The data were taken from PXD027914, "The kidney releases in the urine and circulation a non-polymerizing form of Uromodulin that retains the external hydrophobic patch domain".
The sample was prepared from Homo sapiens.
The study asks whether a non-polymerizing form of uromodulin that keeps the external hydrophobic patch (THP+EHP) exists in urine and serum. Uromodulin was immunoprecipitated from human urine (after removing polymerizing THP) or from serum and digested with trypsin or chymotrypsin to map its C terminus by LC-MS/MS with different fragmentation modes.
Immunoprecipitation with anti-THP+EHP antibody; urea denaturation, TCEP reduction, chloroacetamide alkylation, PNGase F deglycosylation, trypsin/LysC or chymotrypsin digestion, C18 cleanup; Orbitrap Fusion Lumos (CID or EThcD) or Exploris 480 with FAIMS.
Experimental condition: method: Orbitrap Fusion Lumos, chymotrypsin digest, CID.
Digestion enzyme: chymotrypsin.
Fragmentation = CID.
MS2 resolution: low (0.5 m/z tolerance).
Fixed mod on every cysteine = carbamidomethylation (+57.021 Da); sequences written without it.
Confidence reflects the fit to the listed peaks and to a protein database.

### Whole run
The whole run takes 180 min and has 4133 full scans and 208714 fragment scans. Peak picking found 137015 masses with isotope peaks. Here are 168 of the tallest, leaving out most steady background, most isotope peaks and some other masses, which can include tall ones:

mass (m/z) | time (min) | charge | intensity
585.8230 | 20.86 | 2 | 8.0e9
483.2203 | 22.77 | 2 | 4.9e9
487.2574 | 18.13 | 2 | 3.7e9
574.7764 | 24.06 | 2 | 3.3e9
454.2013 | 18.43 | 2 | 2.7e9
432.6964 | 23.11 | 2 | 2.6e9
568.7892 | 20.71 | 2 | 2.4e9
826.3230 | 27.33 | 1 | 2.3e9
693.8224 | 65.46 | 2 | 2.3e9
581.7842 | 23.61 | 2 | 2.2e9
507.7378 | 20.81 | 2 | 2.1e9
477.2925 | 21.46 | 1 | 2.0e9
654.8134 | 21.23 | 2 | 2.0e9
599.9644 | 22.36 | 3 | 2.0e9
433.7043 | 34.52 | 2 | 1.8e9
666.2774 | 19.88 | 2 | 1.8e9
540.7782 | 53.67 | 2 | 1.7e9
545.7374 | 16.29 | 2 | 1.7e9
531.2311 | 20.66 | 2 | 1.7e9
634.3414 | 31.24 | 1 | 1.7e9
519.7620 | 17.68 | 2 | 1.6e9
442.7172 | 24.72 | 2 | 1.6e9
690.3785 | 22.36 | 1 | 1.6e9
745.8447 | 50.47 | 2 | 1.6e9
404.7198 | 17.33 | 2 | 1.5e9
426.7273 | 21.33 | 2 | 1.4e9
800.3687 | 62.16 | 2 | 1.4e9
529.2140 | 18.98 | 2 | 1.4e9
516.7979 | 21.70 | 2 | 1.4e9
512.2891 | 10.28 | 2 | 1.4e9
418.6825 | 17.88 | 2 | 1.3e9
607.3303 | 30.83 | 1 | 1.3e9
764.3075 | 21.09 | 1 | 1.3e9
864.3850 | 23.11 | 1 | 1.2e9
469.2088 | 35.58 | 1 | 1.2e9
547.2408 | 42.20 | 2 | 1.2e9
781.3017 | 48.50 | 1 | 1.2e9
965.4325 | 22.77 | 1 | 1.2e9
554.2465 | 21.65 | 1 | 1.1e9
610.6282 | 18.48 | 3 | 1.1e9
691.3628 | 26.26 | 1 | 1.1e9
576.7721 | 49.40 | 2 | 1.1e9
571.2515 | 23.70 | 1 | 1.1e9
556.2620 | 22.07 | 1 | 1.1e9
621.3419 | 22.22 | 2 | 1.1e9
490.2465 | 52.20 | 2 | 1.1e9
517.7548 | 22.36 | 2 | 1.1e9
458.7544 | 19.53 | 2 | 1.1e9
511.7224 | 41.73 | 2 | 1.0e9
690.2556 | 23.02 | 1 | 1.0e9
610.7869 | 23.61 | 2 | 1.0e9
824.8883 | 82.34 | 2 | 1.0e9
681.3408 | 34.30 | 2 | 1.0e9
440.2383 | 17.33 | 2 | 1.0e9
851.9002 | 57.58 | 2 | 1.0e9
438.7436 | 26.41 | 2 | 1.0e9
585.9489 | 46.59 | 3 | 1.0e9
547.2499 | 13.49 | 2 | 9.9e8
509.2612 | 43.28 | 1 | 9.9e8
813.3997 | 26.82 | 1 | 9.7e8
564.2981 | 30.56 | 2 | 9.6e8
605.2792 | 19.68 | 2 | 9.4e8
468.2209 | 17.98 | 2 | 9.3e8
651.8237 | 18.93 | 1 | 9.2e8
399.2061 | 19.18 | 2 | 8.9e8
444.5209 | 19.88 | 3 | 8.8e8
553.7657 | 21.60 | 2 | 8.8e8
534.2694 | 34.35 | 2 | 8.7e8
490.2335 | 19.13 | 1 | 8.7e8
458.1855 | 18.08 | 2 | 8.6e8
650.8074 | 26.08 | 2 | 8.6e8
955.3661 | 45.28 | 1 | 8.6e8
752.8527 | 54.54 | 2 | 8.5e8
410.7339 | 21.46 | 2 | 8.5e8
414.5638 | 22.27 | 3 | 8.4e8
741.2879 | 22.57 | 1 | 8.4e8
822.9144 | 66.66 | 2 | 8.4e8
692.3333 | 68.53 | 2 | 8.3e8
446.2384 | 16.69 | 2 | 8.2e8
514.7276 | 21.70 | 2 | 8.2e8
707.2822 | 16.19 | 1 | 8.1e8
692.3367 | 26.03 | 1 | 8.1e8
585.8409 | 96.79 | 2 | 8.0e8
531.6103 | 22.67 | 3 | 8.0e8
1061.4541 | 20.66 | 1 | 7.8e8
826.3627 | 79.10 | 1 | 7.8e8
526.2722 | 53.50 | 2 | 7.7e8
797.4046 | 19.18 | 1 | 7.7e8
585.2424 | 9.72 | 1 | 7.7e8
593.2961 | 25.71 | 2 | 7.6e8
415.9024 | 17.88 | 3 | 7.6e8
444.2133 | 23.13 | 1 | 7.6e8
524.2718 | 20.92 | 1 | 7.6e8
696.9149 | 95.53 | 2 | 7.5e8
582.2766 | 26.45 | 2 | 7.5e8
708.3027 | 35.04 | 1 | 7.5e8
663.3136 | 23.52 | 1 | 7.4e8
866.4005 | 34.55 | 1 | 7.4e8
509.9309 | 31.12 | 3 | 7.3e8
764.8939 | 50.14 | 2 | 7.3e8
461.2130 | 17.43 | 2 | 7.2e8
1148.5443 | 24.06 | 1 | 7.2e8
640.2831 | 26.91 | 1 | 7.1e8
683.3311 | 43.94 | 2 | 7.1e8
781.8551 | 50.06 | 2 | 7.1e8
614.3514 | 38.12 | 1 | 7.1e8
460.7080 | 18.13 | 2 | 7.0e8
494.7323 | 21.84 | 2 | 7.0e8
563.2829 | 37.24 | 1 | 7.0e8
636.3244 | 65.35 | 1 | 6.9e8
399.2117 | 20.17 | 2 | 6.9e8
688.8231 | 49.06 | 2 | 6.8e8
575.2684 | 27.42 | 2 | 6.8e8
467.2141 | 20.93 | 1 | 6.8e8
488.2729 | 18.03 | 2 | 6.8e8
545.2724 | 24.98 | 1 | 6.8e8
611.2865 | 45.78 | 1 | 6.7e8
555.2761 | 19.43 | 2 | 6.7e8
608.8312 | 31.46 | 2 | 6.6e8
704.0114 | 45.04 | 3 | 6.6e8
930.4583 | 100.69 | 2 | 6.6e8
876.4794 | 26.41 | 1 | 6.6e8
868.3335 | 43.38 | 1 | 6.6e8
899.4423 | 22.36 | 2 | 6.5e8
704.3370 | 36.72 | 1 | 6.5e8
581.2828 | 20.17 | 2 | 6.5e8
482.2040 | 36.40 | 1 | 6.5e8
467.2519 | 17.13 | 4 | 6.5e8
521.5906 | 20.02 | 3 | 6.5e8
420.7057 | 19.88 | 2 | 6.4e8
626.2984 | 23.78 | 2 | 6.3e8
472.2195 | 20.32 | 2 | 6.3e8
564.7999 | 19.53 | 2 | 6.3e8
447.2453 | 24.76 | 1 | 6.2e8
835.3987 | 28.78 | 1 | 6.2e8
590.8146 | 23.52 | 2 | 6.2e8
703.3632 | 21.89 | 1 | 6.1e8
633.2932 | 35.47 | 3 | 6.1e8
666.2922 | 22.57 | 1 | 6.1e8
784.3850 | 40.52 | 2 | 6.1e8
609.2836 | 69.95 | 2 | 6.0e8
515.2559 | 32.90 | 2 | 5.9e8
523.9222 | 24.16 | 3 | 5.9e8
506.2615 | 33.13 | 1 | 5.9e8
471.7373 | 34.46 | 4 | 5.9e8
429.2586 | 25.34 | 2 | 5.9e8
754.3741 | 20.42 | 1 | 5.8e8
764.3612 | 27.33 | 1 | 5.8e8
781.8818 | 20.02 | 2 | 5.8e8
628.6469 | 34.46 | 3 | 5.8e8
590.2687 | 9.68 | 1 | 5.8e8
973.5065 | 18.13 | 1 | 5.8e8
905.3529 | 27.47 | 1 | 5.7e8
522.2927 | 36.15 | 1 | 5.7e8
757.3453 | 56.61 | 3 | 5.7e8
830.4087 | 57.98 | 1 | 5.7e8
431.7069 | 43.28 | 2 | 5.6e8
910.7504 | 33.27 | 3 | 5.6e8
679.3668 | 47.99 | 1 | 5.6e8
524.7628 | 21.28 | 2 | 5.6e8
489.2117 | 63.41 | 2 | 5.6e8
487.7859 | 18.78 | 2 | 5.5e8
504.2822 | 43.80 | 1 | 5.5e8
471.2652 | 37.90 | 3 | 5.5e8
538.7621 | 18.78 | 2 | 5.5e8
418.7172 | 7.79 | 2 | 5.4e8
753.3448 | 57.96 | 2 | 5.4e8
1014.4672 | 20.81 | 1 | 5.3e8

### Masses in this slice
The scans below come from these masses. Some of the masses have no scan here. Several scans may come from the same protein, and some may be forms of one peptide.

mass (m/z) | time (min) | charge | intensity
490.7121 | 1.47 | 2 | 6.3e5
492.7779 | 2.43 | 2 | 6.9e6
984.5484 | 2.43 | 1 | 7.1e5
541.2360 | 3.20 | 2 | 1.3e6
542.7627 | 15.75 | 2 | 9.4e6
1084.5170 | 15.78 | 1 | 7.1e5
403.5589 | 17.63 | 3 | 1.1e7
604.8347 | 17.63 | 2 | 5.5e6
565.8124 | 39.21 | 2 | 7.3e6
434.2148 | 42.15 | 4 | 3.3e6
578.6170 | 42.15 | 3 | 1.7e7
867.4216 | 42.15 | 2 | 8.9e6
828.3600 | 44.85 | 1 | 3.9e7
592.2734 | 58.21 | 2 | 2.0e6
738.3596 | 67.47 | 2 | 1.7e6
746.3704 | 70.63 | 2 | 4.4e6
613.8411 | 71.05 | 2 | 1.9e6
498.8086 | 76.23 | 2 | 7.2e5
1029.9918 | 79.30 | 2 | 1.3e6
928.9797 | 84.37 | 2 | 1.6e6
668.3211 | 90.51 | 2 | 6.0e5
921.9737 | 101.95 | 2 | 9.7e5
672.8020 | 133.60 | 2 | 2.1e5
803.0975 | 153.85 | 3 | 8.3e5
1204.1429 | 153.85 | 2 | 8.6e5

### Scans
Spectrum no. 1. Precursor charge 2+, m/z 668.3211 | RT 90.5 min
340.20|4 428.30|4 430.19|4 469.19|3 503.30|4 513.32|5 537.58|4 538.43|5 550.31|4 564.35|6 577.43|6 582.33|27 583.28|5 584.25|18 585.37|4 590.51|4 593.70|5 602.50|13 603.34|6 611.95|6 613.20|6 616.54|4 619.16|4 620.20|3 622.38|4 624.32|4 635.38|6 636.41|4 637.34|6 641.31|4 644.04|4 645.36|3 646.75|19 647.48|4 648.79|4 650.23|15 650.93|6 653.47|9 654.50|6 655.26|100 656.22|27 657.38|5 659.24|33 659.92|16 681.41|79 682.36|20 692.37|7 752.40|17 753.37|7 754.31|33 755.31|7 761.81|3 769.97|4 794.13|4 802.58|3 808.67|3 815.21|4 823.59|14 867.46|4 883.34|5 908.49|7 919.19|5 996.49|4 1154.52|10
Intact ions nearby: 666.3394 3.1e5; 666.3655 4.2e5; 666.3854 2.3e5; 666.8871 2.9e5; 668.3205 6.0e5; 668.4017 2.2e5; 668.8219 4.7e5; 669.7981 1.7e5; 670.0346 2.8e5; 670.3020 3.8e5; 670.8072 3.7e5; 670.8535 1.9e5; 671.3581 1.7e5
Fragment matches: 655.26 = y6, 681.41 = b6, 659.24 = p-H2O++, 754.31 = y7, 582.33 = b5, 656.22 = y6 isotope, 682.36 = b6 isotope, 584.25 = y5, 752.40 = b7, 1154.52 = b11, 653.47 = a6, 755.31 = y7 isotope, 753.37 = b7 isotope, 564.35 = b5-H2O, 637.34 = y6-H2O, 583.28 = b5 isotope, 883.34 = y8, 585.37 = y5 isotope, 867.46 = b8, 469.19 = y4
Sequences that fit:
* IEPLEVADEGTY (prob. 0.99)

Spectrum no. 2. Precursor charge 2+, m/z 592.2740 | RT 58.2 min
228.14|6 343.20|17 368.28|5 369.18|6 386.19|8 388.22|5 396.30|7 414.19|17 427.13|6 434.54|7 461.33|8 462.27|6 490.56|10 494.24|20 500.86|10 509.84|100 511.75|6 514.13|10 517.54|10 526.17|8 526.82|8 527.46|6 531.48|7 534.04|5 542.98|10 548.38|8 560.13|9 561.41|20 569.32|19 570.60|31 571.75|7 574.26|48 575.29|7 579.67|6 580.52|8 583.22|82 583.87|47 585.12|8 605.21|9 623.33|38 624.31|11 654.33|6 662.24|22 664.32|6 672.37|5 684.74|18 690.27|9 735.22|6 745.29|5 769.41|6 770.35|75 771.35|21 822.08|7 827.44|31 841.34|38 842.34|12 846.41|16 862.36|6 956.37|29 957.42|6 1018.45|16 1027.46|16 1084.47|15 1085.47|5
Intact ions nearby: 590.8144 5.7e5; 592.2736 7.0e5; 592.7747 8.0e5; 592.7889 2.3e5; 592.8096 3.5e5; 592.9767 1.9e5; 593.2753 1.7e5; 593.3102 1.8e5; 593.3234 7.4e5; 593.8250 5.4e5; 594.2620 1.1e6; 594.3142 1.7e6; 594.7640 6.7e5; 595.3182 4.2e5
Fragment matches: 509.84 = b10++, 583.22 = p-H2O++, 770.35 = y6, 623.33 = y5, 841.34 = y7, 956.37 = y8, 771.35 = y6 isotope, 494.24 = y4, 561.41 = b6, 343.20 = b4, 414.19 = b5, 1018.45 = b10, 846.41 = b8, 1027.46 = y9, 1084.47 = y10, 842.34 = y7 isotope, 624.31 = y5 isotope, 542.98 = y10++, 514.13 = y9++, 605.21 = y5-H2O, 690.27 = b7, 396.30 = b5-H2O, 228.14 = b3, 957.42 = y8 isotope, 1085.47 = y10 isotope, 672.37 = b7-H2O
Sequences that fit:
* VGADAFERGDF (prob. 0.99)

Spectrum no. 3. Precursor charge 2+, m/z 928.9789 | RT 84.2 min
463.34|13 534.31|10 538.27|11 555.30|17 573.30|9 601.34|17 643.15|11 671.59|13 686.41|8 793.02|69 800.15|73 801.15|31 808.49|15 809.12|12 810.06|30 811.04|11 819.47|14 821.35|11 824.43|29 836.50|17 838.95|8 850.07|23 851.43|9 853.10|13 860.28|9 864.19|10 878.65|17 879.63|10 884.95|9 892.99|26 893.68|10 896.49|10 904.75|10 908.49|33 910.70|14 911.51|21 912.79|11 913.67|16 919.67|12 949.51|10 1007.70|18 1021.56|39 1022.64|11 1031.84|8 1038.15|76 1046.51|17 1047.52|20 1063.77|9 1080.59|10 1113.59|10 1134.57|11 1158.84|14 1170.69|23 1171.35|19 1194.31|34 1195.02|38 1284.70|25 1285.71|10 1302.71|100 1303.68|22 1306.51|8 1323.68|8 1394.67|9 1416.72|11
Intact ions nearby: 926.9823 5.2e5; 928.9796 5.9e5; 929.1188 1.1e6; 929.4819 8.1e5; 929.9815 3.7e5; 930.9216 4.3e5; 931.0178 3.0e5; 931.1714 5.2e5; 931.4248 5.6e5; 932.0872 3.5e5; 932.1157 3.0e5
Fragment matches: 1302.71 = y13, 793.02 = y16++, 1021.56 = y10, 908.49 = y9, 1284.70 = y13-H2O, 850.07 = y17++, 1303.68 = y13 isotope, 555.30 = b6, 836.50 = b9, 808.49 = a9, 819.47 = b9-NH3, 463.34 = y4, 1416.72 = y14, 538.27 = b6-NH3, 821.35 = y8, 1134.57 = y11, 1022.64 = y10 isotope, 949.51 = b10, 534.31 = y5, 1285.71 = y13-H2O isotope, 1394.67 = b15, 1323.68 = b14
Sequences that fit:
* SANPANPAILSEASAPIPH (prob. 0.99)

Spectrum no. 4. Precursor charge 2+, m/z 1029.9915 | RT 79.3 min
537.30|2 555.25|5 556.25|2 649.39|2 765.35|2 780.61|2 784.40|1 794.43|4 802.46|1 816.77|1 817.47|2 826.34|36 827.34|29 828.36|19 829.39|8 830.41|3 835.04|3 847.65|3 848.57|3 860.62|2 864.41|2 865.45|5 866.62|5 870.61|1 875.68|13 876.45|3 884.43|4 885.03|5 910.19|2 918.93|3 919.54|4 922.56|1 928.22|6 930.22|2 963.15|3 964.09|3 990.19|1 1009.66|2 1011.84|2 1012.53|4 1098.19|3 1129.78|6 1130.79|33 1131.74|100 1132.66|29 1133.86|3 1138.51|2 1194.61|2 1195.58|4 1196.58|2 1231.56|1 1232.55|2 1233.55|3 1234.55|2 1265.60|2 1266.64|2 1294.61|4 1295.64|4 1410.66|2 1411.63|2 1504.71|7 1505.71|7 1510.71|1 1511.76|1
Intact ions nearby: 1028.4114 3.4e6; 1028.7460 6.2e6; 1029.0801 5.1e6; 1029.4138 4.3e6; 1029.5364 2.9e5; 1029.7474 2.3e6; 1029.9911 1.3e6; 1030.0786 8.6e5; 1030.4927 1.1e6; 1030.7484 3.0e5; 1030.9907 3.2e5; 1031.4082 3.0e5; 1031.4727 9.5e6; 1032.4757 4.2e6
Fragment matches: 875.68 = b20-H2O++, 1504.71 = y16, 1505.71 = y16 isotope, 865.45 = b10, 555.25 = b6, 1294.61 = b15, 794.43 = b9, 1295.64 = b15 isotope, 1195.58 = b14, 537.30 = b6-H2O, 765.35 = y7, 1194.61 = y12, 864.41 = y8, 1196.58 = b14 isotope, 556.25 = b6 isotope, 1510.71 = b17, 1511.76 = b17 isotope
Sequences that fit:
* HSGSSVPAAAGSSVVSESAVSW (prob. 0.99)

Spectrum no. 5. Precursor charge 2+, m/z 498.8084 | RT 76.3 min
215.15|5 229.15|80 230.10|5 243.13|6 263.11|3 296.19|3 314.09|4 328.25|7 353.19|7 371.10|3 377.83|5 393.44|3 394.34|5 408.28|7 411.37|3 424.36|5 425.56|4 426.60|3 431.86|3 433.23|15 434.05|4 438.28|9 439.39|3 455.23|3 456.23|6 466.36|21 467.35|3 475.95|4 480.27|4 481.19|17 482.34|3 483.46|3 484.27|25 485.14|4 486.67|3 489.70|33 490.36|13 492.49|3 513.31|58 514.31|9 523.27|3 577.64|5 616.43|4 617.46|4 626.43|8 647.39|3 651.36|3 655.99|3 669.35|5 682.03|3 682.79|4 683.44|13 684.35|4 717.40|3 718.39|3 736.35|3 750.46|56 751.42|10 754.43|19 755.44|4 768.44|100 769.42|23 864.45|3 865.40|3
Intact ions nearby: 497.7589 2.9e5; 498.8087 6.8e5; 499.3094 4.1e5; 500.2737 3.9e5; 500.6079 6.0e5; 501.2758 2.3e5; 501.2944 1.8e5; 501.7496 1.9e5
Fragment matches: 768.44 = b8, 229.15 = y2, 513.31 = y5, 750.46 = b8-H2O, 489.70 = p-H2O++, 484.27 = b5, 769.42 = b8 isotope, 466.36 = b5-H2O, 754.43 = y8, 433.23 = b9++, 683.44 = y7, 438.28 = y4-H2O, 514.31 = y5 isotope, 626.43 = y6, 353.19 = b4-H2O, 328.25 = y3, 243.13 = b2, 669.35 = b7, 215.15 = a2, 485.14 = b5 isotope, 684.35 = y7 isotope, 314.09 = b3, 755.44 = y8 isotope, 523.27 = b6-H2O, 296.19 = b3-H2O, 651.36 = b7-H2O, 439.39 = y4-H2O isotope, 467.35 = b5-H2O isotope, 371.10 = b4
Sequences that fit:
* ELAGLGKVPL (prob. 0.99)

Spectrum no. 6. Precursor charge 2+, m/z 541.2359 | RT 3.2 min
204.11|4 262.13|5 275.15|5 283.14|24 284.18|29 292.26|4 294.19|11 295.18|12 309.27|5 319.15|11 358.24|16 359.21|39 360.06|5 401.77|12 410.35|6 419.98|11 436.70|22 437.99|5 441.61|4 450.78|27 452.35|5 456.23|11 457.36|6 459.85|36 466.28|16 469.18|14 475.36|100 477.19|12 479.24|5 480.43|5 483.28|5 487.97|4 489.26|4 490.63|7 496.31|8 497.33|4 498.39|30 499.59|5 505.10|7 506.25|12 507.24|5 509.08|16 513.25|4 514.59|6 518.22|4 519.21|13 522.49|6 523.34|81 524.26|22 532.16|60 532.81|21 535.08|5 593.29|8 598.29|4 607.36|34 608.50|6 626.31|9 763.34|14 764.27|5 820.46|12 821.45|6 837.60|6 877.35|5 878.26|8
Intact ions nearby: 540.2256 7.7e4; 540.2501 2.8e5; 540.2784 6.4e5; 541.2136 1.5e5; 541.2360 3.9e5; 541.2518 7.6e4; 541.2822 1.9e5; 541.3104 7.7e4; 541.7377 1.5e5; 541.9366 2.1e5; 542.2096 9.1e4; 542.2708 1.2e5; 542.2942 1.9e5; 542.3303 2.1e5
Fragment matches: 532.16 = p-H2O++, 359.21 = b3-NH3, 450.78 = b7++, 358.24 = b3-H2O, 763.34 = b6, 820.46 = y6, 456.23 = y3, 319.15 = y2, 626.31 = b5, 593.29 = y4, 821.45 = y6 isotope, 262.13 = b2, 360.06 = b3-NH3 isotope, 764.27 = b6 isotope, 489.26 = b4
Sequences that fit:
* TCNLHHHY (prob. 0.99)

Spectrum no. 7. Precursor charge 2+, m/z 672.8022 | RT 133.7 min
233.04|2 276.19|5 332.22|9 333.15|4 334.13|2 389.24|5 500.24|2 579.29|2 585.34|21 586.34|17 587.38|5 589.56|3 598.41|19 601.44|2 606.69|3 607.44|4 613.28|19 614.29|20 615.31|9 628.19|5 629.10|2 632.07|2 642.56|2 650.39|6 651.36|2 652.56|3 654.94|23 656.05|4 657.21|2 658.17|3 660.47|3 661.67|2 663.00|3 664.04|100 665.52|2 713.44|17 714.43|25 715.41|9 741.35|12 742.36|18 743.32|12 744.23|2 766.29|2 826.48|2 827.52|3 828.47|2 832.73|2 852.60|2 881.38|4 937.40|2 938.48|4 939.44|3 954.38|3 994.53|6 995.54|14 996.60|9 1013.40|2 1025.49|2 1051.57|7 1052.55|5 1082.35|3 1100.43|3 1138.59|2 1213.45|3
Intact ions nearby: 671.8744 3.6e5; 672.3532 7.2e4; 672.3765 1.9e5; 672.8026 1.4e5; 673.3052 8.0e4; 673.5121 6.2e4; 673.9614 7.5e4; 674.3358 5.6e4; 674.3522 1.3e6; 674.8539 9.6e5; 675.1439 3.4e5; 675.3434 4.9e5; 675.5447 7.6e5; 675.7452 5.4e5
Fragment matches: 664.04 = p-H2O++, 995.54 = b10-H2O, 332.22 = y3, 996.60 = b10-H2O isotope, 881.38 = y8, 1213.45 = b12, 1100.43 = b11, 766.29 = y7, 579.29 = b6, 1013.40 = b10
Sequences that fit:
* SASAFDDGN(+0.98)FSLL (prob. 0.85)
* another sequence or form (prob. 0.15)

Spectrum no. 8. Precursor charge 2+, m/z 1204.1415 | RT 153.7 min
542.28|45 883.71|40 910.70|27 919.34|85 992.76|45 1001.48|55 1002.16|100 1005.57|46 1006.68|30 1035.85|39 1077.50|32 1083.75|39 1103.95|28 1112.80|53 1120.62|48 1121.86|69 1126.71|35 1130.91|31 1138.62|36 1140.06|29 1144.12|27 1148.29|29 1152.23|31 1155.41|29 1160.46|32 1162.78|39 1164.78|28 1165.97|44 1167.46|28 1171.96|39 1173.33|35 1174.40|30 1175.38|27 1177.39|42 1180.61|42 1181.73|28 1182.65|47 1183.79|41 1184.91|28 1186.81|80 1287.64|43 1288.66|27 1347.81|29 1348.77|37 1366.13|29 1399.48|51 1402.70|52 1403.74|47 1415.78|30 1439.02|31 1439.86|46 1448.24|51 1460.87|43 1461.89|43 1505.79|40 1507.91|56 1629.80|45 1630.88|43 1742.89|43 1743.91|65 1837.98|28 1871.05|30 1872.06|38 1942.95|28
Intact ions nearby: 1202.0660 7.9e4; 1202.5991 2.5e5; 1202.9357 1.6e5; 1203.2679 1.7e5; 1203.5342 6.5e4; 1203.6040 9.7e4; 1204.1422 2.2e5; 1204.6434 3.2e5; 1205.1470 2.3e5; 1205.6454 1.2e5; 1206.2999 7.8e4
Fragment matches: 1001.48 = y18++, 1402.70 = b12, 1120.62 = y10, 1403.74 = b12 isotope, 1005.57 = y9, 1629.80 = b14, 1461.89 = y13 isotope, 1742.89 = b15, 1287.64 = b11, 1630.88 = b14 isotope, 1460.87 = y13, 1872.06 = b16 isotope, 1006.68 = y9 isotope, 1871.05 = b16, 1347.81 = y12, 1140.06 = y20++, 1288.66 = b11 isotope
Sequences that fit:
* (+42.01)-SLYPSLEDLKVDKVIQAQTAF (prob. 0.99)

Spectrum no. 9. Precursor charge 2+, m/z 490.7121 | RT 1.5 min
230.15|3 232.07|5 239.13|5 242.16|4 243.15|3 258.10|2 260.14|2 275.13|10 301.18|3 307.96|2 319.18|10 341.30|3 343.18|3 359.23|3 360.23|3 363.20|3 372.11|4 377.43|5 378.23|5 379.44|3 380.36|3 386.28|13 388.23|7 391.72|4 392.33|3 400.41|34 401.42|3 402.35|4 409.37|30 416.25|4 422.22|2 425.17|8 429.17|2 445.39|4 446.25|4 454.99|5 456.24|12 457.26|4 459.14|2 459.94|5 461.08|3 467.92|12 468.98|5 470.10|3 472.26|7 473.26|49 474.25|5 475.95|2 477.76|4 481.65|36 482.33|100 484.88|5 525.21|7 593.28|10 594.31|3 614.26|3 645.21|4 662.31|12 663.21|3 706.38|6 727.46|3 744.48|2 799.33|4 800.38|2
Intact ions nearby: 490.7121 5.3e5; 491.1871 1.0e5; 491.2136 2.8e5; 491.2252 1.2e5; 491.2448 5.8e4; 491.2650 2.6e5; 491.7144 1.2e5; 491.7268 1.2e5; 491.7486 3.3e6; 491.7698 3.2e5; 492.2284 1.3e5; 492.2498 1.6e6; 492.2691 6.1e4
Compared with scan 6, this peptide measures about 101.05 Da lighter. Shared peaks include that scan's y2, y3 and y4. Shifted by that mass, divided by the ion's charge: scan 6's b4 to 388.23 (b3 here), b5 to 525.21 (b4 here), b6 to 662.31 (b5 here), b7++ to 400.41 (b6++ here).
Fragment matches: 481.65 = p-H2O++, 400.41 = b6++, 456.24 = y3, 662.31 = b5, 319.18 = y2, 275.13 = b2, 593.28 = y4, 388.23 = b3, 525.21 = b4, 706.38 = y5, 799.33 = b6, 457.26 = y3 isotope, 360.23 = a3, 663.21 = b5 isotope, 594.31 = y4 isotope, 301.18 = y2-H2O, 258.10 = b2-NH3, 800.38 = b6 isotope
Sequences that fit:
* CNLHHHY (prob. 0.99)

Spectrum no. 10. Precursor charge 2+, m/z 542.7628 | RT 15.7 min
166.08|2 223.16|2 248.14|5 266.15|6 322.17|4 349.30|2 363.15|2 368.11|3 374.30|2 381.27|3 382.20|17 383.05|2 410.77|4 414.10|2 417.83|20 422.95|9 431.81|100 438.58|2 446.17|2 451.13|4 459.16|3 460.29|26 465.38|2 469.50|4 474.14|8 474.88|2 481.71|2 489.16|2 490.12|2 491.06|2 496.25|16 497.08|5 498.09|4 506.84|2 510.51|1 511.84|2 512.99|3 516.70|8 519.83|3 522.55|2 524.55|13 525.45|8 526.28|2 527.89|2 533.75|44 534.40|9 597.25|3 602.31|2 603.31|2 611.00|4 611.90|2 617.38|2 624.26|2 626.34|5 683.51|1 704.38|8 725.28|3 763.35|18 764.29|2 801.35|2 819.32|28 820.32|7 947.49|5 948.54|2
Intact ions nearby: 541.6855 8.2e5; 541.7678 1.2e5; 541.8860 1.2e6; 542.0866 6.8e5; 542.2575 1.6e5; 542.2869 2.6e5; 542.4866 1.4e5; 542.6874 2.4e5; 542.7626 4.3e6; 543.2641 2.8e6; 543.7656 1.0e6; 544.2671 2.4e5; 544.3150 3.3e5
Fragment matches: 431.81 = b8++, 533.75 = p-H2O++, 819.32 = y8, 460.29 = b9++, 763.35 = b7, 382.20 = b7++, 704.38 = y7, 474.14 = y9++, 820.32 = y8 isotope, 266.15 = b2, 248.14 = b2-H2O, 626.34 = b6, 947.49 = y9, 322.17 = y3, 451.13 = b4-NH3, 459.16 = y4, 381.27 = b3, 801.35 = y8-H2O, 764.29 = b7 isotope, 166.08 = y1, 223.16 = y2, 948.54 = y9 isotope
Sequences that fit:
* HKDSTGHVGF (prob. 0.99)

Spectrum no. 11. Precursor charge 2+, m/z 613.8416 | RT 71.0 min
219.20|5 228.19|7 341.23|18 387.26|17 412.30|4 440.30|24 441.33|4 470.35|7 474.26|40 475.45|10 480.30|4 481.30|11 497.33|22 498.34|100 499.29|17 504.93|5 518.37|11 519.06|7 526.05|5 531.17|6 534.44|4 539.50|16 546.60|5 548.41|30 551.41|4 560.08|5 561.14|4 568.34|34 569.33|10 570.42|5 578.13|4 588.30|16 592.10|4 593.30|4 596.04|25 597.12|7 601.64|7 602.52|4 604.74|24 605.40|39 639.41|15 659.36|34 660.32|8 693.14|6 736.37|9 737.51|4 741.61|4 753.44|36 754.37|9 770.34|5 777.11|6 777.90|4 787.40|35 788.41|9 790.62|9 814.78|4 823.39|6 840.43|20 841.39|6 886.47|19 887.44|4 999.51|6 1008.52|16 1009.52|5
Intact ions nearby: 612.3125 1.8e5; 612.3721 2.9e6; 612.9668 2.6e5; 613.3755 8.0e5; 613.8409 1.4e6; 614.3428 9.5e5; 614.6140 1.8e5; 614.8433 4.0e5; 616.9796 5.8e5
Fragment matches: 474.26 = y5, 753.44 = b7, 787.40 = y8, 568.34 = b5, 659.36 = y7, 604.74 = p-H2O++, 440.30 = b4, 840.43 = b8, 886.47 = y9, 341.23 = b3, 387.26 = y4, 588.30 = y6, 1008.52 = b10, 639.41 = b6, 569.33 = b5 isotope, 475.45 = y5 isotope, 788.41 = y8 isotope, 754.37 = b7 isotope, 736.37 = b7-NH3, 660.32 = y7 isotope, 228.19 = b2, 823.39 = b8-NH3, 999.51 = y10, 841.39 = b8 isotope, 770.34 = y8-NH3, 219.20 = y2, 1009.52 = b10 isotope, 441.33 = b4 isotope, 737.51 = b7-NH3 isotope, 887.44 = y9 isotope, 412.30 = a4, 551.41 = b5-NH3
Sequences that fit:
* VQLVQANSPASL (prob. 0.99)

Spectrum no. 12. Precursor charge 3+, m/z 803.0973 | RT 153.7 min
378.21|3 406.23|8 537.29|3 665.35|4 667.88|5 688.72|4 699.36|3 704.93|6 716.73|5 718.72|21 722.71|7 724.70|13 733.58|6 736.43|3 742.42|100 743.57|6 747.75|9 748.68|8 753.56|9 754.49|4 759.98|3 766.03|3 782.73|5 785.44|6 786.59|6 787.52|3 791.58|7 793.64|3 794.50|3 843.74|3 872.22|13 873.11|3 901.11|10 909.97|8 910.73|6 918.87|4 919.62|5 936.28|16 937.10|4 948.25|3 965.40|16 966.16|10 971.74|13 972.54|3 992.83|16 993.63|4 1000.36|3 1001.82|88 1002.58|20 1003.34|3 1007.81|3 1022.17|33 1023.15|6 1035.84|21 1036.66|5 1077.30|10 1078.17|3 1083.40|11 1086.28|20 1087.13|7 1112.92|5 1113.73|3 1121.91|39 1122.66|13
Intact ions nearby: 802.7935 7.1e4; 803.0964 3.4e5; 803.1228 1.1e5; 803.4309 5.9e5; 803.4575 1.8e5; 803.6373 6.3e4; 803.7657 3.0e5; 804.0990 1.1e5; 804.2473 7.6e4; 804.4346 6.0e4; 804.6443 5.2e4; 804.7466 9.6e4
Fragment matches: 1001.82 = y18++, 1121.91 = b20++, 1035.84 = b18++, 1086.28 = b19++, 936.28 = b16++, 724.70 = b19+++, 872.22 = b15++, 971.74 = b17++, 1083.40 = y19++, 1077.30 = b19-H2O++, 406.23 = b3, 909.97 = y16++, 665.35 = y6, 378.21 = a3, 766.03 = b13++, 537.29 = y5
Sequences that fit:
* (+42.01)-SLYPSLEDLKVDKVIQAQTAF (prob. 0.99)

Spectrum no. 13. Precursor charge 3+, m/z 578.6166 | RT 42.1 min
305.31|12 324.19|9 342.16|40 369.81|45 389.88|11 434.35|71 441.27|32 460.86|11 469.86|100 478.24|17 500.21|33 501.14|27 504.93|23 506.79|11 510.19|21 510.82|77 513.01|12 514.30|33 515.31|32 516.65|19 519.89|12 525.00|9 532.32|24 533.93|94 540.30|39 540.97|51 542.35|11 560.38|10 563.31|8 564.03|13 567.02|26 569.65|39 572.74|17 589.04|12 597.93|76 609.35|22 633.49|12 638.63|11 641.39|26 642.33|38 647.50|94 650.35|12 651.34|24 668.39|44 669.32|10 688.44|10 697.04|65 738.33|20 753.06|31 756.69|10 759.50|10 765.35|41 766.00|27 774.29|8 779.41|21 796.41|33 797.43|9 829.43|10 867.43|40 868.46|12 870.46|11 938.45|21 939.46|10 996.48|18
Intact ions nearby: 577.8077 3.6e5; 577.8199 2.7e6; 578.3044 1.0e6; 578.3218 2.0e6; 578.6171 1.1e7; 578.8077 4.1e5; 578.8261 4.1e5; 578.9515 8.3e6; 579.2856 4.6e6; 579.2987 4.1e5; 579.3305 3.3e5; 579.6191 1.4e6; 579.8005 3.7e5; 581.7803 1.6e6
Fragment matches: 469.86 = b8++, 647.50 = b11++, 533.93 = b9++, 510.82 = b13+++, 597.93 = b10++, 434.35 = y7++ or b7++, 697.04 = b12++, 369.81 = b6++, 668.39 = y5, 765.35 = b13++, 867.43 = y7 or b7, 342.16 = y2, 540.30 = y4, 796.41 = y6, 441.27 = y3, 651.34 = y5-NH3, 609.35 = b5, 938.45 = b8, 510.19 = b4, 779.41 = y6-NH3, 738.33 = b6, 996.48 = y8, 572.74 = p-H2O+++, 305.31 = b5++, 650.35 = y5-H2O, 460.86 = b8-H2O++, 759.50 = y12++, 939.46 = b8 isotope, 669.32 = y5 isotope, 797.43 = y6 isotope, 324.19 = y2-H2O, 563.31 = y9++
Sequences that fit:
* TDRHVEEAQQVVHW (prob. 0.99)

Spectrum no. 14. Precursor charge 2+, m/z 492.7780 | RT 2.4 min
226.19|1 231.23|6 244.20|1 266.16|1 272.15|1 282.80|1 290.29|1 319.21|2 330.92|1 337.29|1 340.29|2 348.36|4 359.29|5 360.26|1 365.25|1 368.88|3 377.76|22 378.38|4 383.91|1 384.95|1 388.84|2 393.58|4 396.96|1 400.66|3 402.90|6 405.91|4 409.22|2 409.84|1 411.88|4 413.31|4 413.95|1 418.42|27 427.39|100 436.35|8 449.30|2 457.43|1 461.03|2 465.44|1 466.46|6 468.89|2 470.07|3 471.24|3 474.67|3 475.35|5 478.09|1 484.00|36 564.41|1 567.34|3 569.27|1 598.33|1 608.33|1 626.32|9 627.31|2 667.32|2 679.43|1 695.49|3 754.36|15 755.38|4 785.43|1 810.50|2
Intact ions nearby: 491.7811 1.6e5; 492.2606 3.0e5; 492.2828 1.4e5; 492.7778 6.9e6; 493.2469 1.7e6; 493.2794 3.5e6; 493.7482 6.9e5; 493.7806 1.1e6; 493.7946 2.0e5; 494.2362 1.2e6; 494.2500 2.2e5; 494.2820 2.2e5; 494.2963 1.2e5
Fragment matches: 427.39 = b8++, 484.00 = p-H2O++, 418.42 = b8-H2O++ or b4, 377.76 = b7++, 754.36 = b7, 626.32 = b6, 231.23 = y2, 359.29 = y3, 405.91 = y7++, 755.38 = b7 isotope, 348.36 = y6++, 567.34 = y5, 695.49 = y6, 627.31 = b6 isotope, 360.26 = y3 isotope
Sequences that fit:
* SSDKAHKVL (prob. 0.99)

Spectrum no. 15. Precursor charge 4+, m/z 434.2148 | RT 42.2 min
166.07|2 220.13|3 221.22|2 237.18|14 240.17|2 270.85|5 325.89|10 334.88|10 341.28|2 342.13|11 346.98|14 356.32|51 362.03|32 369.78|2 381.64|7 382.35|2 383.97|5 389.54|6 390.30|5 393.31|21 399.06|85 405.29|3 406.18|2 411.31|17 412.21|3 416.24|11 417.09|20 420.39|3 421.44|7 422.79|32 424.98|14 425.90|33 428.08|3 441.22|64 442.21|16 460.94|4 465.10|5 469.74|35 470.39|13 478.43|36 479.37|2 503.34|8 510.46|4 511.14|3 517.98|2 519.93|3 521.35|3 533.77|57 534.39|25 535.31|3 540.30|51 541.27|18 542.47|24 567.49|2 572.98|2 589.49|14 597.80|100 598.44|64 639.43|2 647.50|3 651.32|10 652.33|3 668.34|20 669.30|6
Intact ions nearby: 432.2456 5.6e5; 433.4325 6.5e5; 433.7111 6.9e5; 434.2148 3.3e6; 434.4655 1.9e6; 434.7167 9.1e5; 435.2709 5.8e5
The same neutral mass as scan 13, at another charge and at about the same time. The peaks in common include that scan's b8++, b9++, b10++, b11++, y2, y3, y4 and y5.
Fragment matches: 597.80 = b10++, 399.06 = b10+++ or y6++, 441.22 = y3, 533.77 = b9++, 540.30 = y4, 356.32 = b9+++, 469.74 = b8++, 668.34 = y5, 541.27 = y4 isotope, 442.21 = y3 isotope, 342.13 = y2, 334.88 = y5++, 651.32 = y5-NH3, 669.30 = y5 isotope, 647.50 = b11++, 652.33 = y5-NH3 isotope
Sequences that fit:
* TDRHVEEAQQVVHW (prob. 0.99)

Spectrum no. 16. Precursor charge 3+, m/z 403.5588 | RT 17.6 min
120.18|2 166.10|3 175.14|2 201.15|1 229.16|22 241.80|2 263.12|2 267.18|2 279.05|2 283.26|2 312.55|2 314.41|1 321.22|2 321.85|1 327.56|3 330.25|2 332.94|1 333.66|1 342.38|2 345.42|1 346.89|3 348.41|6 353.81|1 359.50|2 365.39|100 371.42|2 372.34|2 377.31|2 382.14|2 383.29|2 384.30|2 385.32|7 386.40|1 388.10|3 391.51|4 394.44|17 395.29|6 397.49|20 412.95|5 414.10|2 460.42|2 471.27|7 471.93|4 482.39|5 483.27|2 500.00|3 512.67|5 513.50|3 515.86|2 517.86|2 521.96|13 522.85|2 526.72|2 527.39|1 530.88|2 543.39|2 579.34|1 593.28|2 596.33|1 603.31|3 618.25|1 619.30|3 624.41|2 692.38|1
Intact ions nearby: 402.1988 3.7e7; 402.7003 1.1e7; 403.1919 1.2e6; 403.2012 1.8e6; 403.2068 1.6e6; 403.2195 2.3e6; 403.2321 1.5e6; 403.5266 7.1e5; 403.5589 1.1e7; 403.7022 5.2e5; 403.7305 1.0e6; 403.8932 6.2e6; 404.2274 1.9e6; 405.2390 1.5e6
Fragment matches: 365.39 = y11+++, 229.16 = b2, 397.49 = p-H2O+++, 412.95 = y9++, 517.86 = b11++
Sequences that fit:
* DLRGPGGGPARR (prob. 0.99)

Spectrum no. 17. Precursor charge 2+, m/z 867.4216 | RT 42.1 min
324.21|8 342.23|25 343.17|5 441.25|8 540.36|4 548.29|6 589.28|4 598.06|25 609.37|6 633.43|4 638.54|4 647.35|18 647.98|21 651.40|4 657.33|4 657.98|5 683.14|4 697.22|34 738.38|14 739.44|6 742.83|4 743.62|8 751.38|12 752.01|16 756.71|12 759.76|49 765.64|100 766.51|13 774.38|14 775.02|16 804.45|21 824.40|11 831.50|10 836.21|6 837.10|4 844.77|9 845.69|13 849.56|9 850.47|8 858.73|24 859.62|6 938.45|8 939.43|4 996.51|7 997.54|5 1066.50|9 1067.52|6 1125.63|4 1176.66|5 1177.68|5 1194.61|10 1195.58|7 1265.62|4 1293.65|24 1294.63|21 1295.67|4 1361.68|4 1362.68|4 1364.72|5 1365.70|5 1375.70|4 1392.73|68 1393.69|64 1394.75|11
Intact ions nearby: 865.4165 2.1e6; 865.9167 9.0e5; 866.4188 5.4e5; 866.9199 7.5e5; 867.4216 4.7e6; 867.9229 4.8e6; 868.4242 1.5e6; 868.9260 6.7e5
The same neutral mass as scan 13, at another charge and at about the same time. Shared peaks include that scan's b11++, b12++, b13++, y2, y3, y4, y8 and y12++.
Fragment matches: 765.64 = b13++, 1392.73 = b12, 1393.69 = b12 isotope, 759.76 = y12++, 697.22 = b12++, 598.06 = b10++, 342.23 = y2, 1293.65 = b11, 858.73 = p-H2O++, 1294.63 = b11 isotope, 647.35 = b11++, 738.38 = b6, 1194.61 = b10, 849.56 = b7-H2O or y7-H2O, 1066.50 = b9, 324.21 = y2-H2O, 938.45 = b8, 441.25 = y3, 996.51 = y8, 1195.58 = b10 isotope, 609.37 = b5, 739.44 = b6 isotope, 1067.52 = b9 isotope, 997.54 = y8 isotope, 1364.72 = a12, 1177.68 = b10-NH3, 1176.66 = b10-H2O, 1265.62 = a11, 1125.63 = y9, 651.40 = y5-NH3, 939.43 = b8 isotope, 540.36 = y4, 1375.70 = b12-NH3, 1362.68 = y11 isotope, 1361.68 = y11
Sequences that fit:
* TDRHVEEAQQVVHW (prob. 0.99)

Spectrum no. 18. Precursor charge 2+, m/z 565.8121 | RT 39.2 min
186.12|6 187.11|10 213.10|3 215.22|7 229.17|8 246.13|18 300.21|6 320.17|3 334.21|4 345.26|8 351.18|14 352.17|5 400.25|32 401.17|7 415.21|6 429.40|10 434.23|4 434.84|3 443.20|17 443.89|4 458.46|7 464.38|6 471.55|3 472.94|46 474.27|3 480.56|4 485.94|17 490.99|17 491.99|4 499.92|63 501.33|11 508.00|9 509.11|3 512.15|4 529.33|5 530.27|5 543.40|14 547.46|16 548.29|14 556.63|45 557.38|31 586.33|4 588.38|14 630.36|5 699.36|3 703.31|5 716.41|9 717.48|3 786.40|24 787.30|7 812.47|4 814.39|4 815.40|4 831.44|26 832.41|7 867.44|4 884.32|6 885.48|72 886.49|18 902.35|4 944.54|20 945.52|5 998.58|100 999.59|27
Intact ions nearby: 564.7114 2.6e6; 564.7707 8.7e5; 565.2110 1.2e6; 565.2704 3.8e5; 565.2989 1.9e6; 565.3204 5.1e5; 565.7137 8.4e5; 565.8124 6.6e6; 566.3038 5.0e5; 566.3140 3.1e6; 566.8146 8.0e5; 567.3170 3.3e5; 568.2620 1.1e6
Fragment matches: 885.48 = b8, 556.63 = p-H2O++, 831.44 = y7, 786.40 = a7, 246.13 = y2, 886.49 = b8 isotope, 443.20 = b8++, 588.38 = y5, 543.40 = b5, 716.41 = y6, 229.17 = y2-NH3, 832.41 = y7 isotope, 300.21 = b3, 415.21 = b4, 630.36 = a6, 867.44 = b8-H2O, 699.36 = y6-NH3, 213.10 = b2, 717.48 = y6 isotope
Sequences that fit:
* VLSDKDRANL (prob. 0.95)

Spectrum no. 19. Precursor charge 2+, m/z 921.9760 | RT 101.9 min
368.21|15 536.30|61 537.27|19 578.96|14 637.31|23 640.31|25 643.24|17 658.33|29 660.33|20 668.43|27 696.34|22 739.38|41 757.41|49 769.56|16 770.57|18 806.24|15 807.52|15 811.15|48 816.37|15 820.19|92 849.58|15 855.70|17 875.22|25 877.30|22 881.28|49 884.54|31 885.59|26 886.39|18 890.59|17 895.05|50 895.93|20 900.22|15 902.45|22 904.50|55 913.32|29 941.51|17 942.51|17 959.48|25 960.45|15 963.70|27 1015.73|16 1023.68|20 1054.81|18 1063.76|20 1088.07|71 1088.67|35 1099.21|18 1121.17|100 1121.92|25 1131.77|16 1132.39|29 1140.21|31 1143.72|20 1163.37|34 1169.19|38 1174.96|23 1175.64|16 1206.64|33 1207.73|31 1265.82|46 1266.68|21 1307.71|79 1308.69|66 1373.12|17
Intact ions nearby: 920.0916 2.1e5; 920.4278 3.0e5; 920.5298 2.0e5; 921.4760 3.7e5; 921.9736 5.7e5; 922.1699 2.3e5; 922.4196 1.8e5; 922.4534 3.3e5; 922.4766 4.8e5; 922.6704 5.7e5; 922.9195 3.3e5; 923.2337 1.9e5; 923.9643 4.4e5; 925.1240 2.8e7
Fragment matches: 820.19 = b16++, 1307.71 = b13, 1308.69 = b13 isotope, 536.30 = y4, 1206.64 = b12, 884.54 = b8, 1207.73 = b12 isotope, 668.43 = b6, 959.48 = y9, 637.31 = y5, 902.45 = y8, 537.27 = y4 isotope, 941.51 = b9, 1175.64 = y11, 769.56 = b7, 960.45 = y9 isotope, 368.21 = y2
Sequences that fit:
* AVRLEVTDGPPATPAYW (prob. 0.99)

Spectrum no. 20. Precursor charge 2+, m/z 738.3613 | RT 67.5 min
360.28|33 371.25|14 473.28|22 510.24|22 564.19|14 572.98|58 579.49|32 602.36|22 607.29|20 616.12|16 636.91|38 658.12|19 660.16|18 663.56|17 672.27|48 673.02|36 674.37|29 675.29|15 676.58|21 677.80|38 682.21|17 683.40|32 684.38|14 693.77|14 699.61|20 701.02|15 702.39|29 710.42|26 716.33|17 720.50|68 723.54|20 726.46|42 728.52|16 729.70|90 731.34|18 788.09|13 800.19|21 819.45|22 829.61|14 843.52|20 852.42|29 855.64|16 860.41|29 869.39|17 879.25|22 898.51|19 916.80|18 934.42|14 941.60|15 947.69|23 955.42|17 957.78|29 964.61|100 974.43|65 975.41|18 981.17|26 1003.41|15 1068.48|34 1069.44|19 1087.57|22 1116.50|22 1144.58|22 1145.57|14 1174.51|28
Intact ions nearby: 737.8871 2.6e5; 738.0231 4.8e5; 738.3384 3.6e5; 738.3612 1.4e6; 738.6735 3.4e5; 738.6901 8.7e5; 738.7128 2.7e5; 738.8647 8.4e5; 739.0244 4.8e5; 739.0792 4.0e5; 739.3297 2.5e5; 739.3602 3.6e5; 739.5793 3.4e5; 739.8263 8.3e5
Fragment matches: 729.70 = p-H2O++, 974.43 = y8, 636.91 = b11++, 360.28 = y3, 860.41 = y7, 1174.51 = y10, 602.36 = y5, 1116.50 = b10, 473.28 = y4, 1087.57 = y9, 975.41 = y8 isotope, 731.34 = y6, 1003.41 = b9, 371.25 = b4-H2O
Sequences that fit:
* MGLSLNEEEIRAN (prob. 0.99)

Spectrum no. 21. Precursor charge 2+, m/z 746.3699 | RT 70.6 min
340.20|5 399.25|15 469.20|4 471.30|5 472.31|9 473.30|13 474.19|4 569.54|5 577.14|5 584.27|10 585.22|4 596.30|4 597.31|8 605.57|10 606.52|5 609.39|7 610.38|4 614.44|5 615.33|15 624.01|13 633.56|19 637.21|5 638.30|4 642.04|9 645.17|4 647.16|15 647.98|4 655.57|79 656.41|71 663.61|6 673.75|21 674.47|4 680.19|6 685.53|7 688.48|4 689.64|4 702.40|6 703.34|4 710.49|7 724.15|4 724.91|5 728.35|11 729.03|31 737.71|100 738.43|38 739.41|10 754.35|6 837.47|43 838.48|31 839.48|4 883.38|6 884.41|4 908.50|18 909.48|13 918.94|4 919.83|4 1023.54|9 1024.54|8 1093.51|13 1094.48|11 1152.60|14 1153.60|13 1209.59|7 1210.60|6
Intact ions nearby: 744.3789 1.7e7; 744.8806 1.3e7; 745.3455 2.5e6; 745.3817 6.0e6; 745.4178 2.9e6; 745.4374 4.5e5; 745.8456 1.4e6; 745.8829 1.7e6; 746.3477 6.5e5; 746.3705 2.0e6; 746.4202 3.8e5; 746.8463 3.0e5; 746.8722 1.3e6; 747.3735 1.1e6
Relative to scan 1, this peptide measures about 156.10 Da heavier. Shared peaks include that scan's y4, y5, y7 and y8. Shifted by that mass: that scan's b5 to 738.43 (b6 here), b6 to 837.47 (b7 here), b7 to 908.50 (b8 here), b8 to 1023.54 (b9 here).
Fragment matches: 737.71 = p-H2O++, 837.47 = b7, 738.43 = b6, 908.50 = b8, 399.25 = b3, 1152.60 = b10, 909.48 = b8 isotope, 1153.60 = b10 isotope, 1093.51 = y10, 1094.48 = y10 isotope, 584.27 = y5, 605.57 = b11++, 739.41 = b6 isotope, 1023.54 = b9, 609.39 = b5, 1209.59 = b11, 1210.60 = b11 isotope, 883.38 = y8, 754.35 = y7, 340.20 = y3, 637.21 = y6-H2O, 884.41 = y8 isotope, 585.22 = y5 isotope, 610.38 = b5 isotope, 469.20 = y4
Sequences that fit:
* RIEPLEVADEGTY (prob. 0.99)

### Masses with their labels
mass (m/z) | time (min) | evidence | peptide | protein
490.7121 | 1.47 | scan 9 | CNLHHHY | MXRA8
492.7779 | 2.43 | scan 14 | SSDKAHKVL | SDCBP
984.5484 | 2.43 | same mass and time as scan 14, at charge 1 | SSDKAHKVL | SDCBP
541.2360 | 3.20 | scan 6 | TCNLHHHY | MXRA8
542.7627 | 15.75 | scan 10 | HKDSTGHVGF | SDCBP
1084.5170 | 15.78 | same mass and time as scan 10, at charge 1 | HKDSTGHVGF | SDCBP
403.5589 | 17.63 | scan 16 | DLRGPGGGPARR | MXRA8
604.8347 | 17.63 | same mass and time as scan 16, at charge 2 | DLRGPGGGPARR | MXRA8
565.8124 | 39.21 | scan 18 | VLSDKDRANL | LNPEP
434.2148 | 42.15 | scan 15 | TDRHVEEAQQVVHW | MXRA8
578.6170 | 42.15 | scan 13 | TDRHVEEAQQVVHW | MXRA8
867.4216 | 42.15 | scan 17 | TDRHVEEAQQVVHW | MXRA8
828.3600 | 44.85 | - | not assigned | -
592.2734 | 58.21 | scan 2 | VGADAFERGDF | MXRA8
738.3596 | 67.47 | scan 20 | MGLSLNEEEIRAN | SDCBP
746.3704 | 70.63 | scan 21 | RIEPLEVADEGTY | MXRA8
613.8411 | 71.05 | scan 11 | VQLVQANSPASL | SDCBP
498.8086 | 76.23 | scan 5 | ELAGLGKVPL | LNPEP
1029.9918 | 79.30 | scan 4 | HSGSSVPAAAGSSVVSESAVSW | MXRA8
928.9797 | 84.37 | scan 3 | SANPANPAILSEASAPIPH | SDCBP
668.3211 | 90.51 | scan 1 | IEPLEVADEGTY | MXRA8
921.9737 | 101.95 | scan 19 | AVRLEVTDGPPATPAYW | MXRA8
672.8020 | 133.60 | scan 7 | SASAFDDGN(+0.98)FSLL | MXRA8
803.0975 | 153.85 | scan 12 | (+42.01)-SLYPSLEDLKVDKVIQAQTAF | SDCBP
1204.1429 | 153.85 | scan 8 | (+42.01)-SLYPSLEDLKVDKVIQAQTAF | SDCBP

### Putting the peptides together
- Scans 1, 2, 4, 6, 7, 9, 13, 15, 16, 17, 19 and 21: 10 peptides of Matrix remodeling-associated protein 8 (MXRA8, Q9BRK3). These scans cover residues 23-44, 76-87, 111-123, 136-143, 151-167, 194-207, 245-255 and 258-270 of its 442 residues.
- Scans 3, 8, 10, 11, 12, 14 and 20: 6 peptides of Syntenin-1 (SDCBP, O00560). These scans cover residues 2-41, 57-69, 138-149, 170-178 and 202-211 of its 298 residues.
- Scans 5 and 18: 2 peptides of Leucyl-cystinyl aminopeptidase (LNPEP, Q9UIQ6). These scans cover residues 722-731 and 737-746 of its 1025 residues.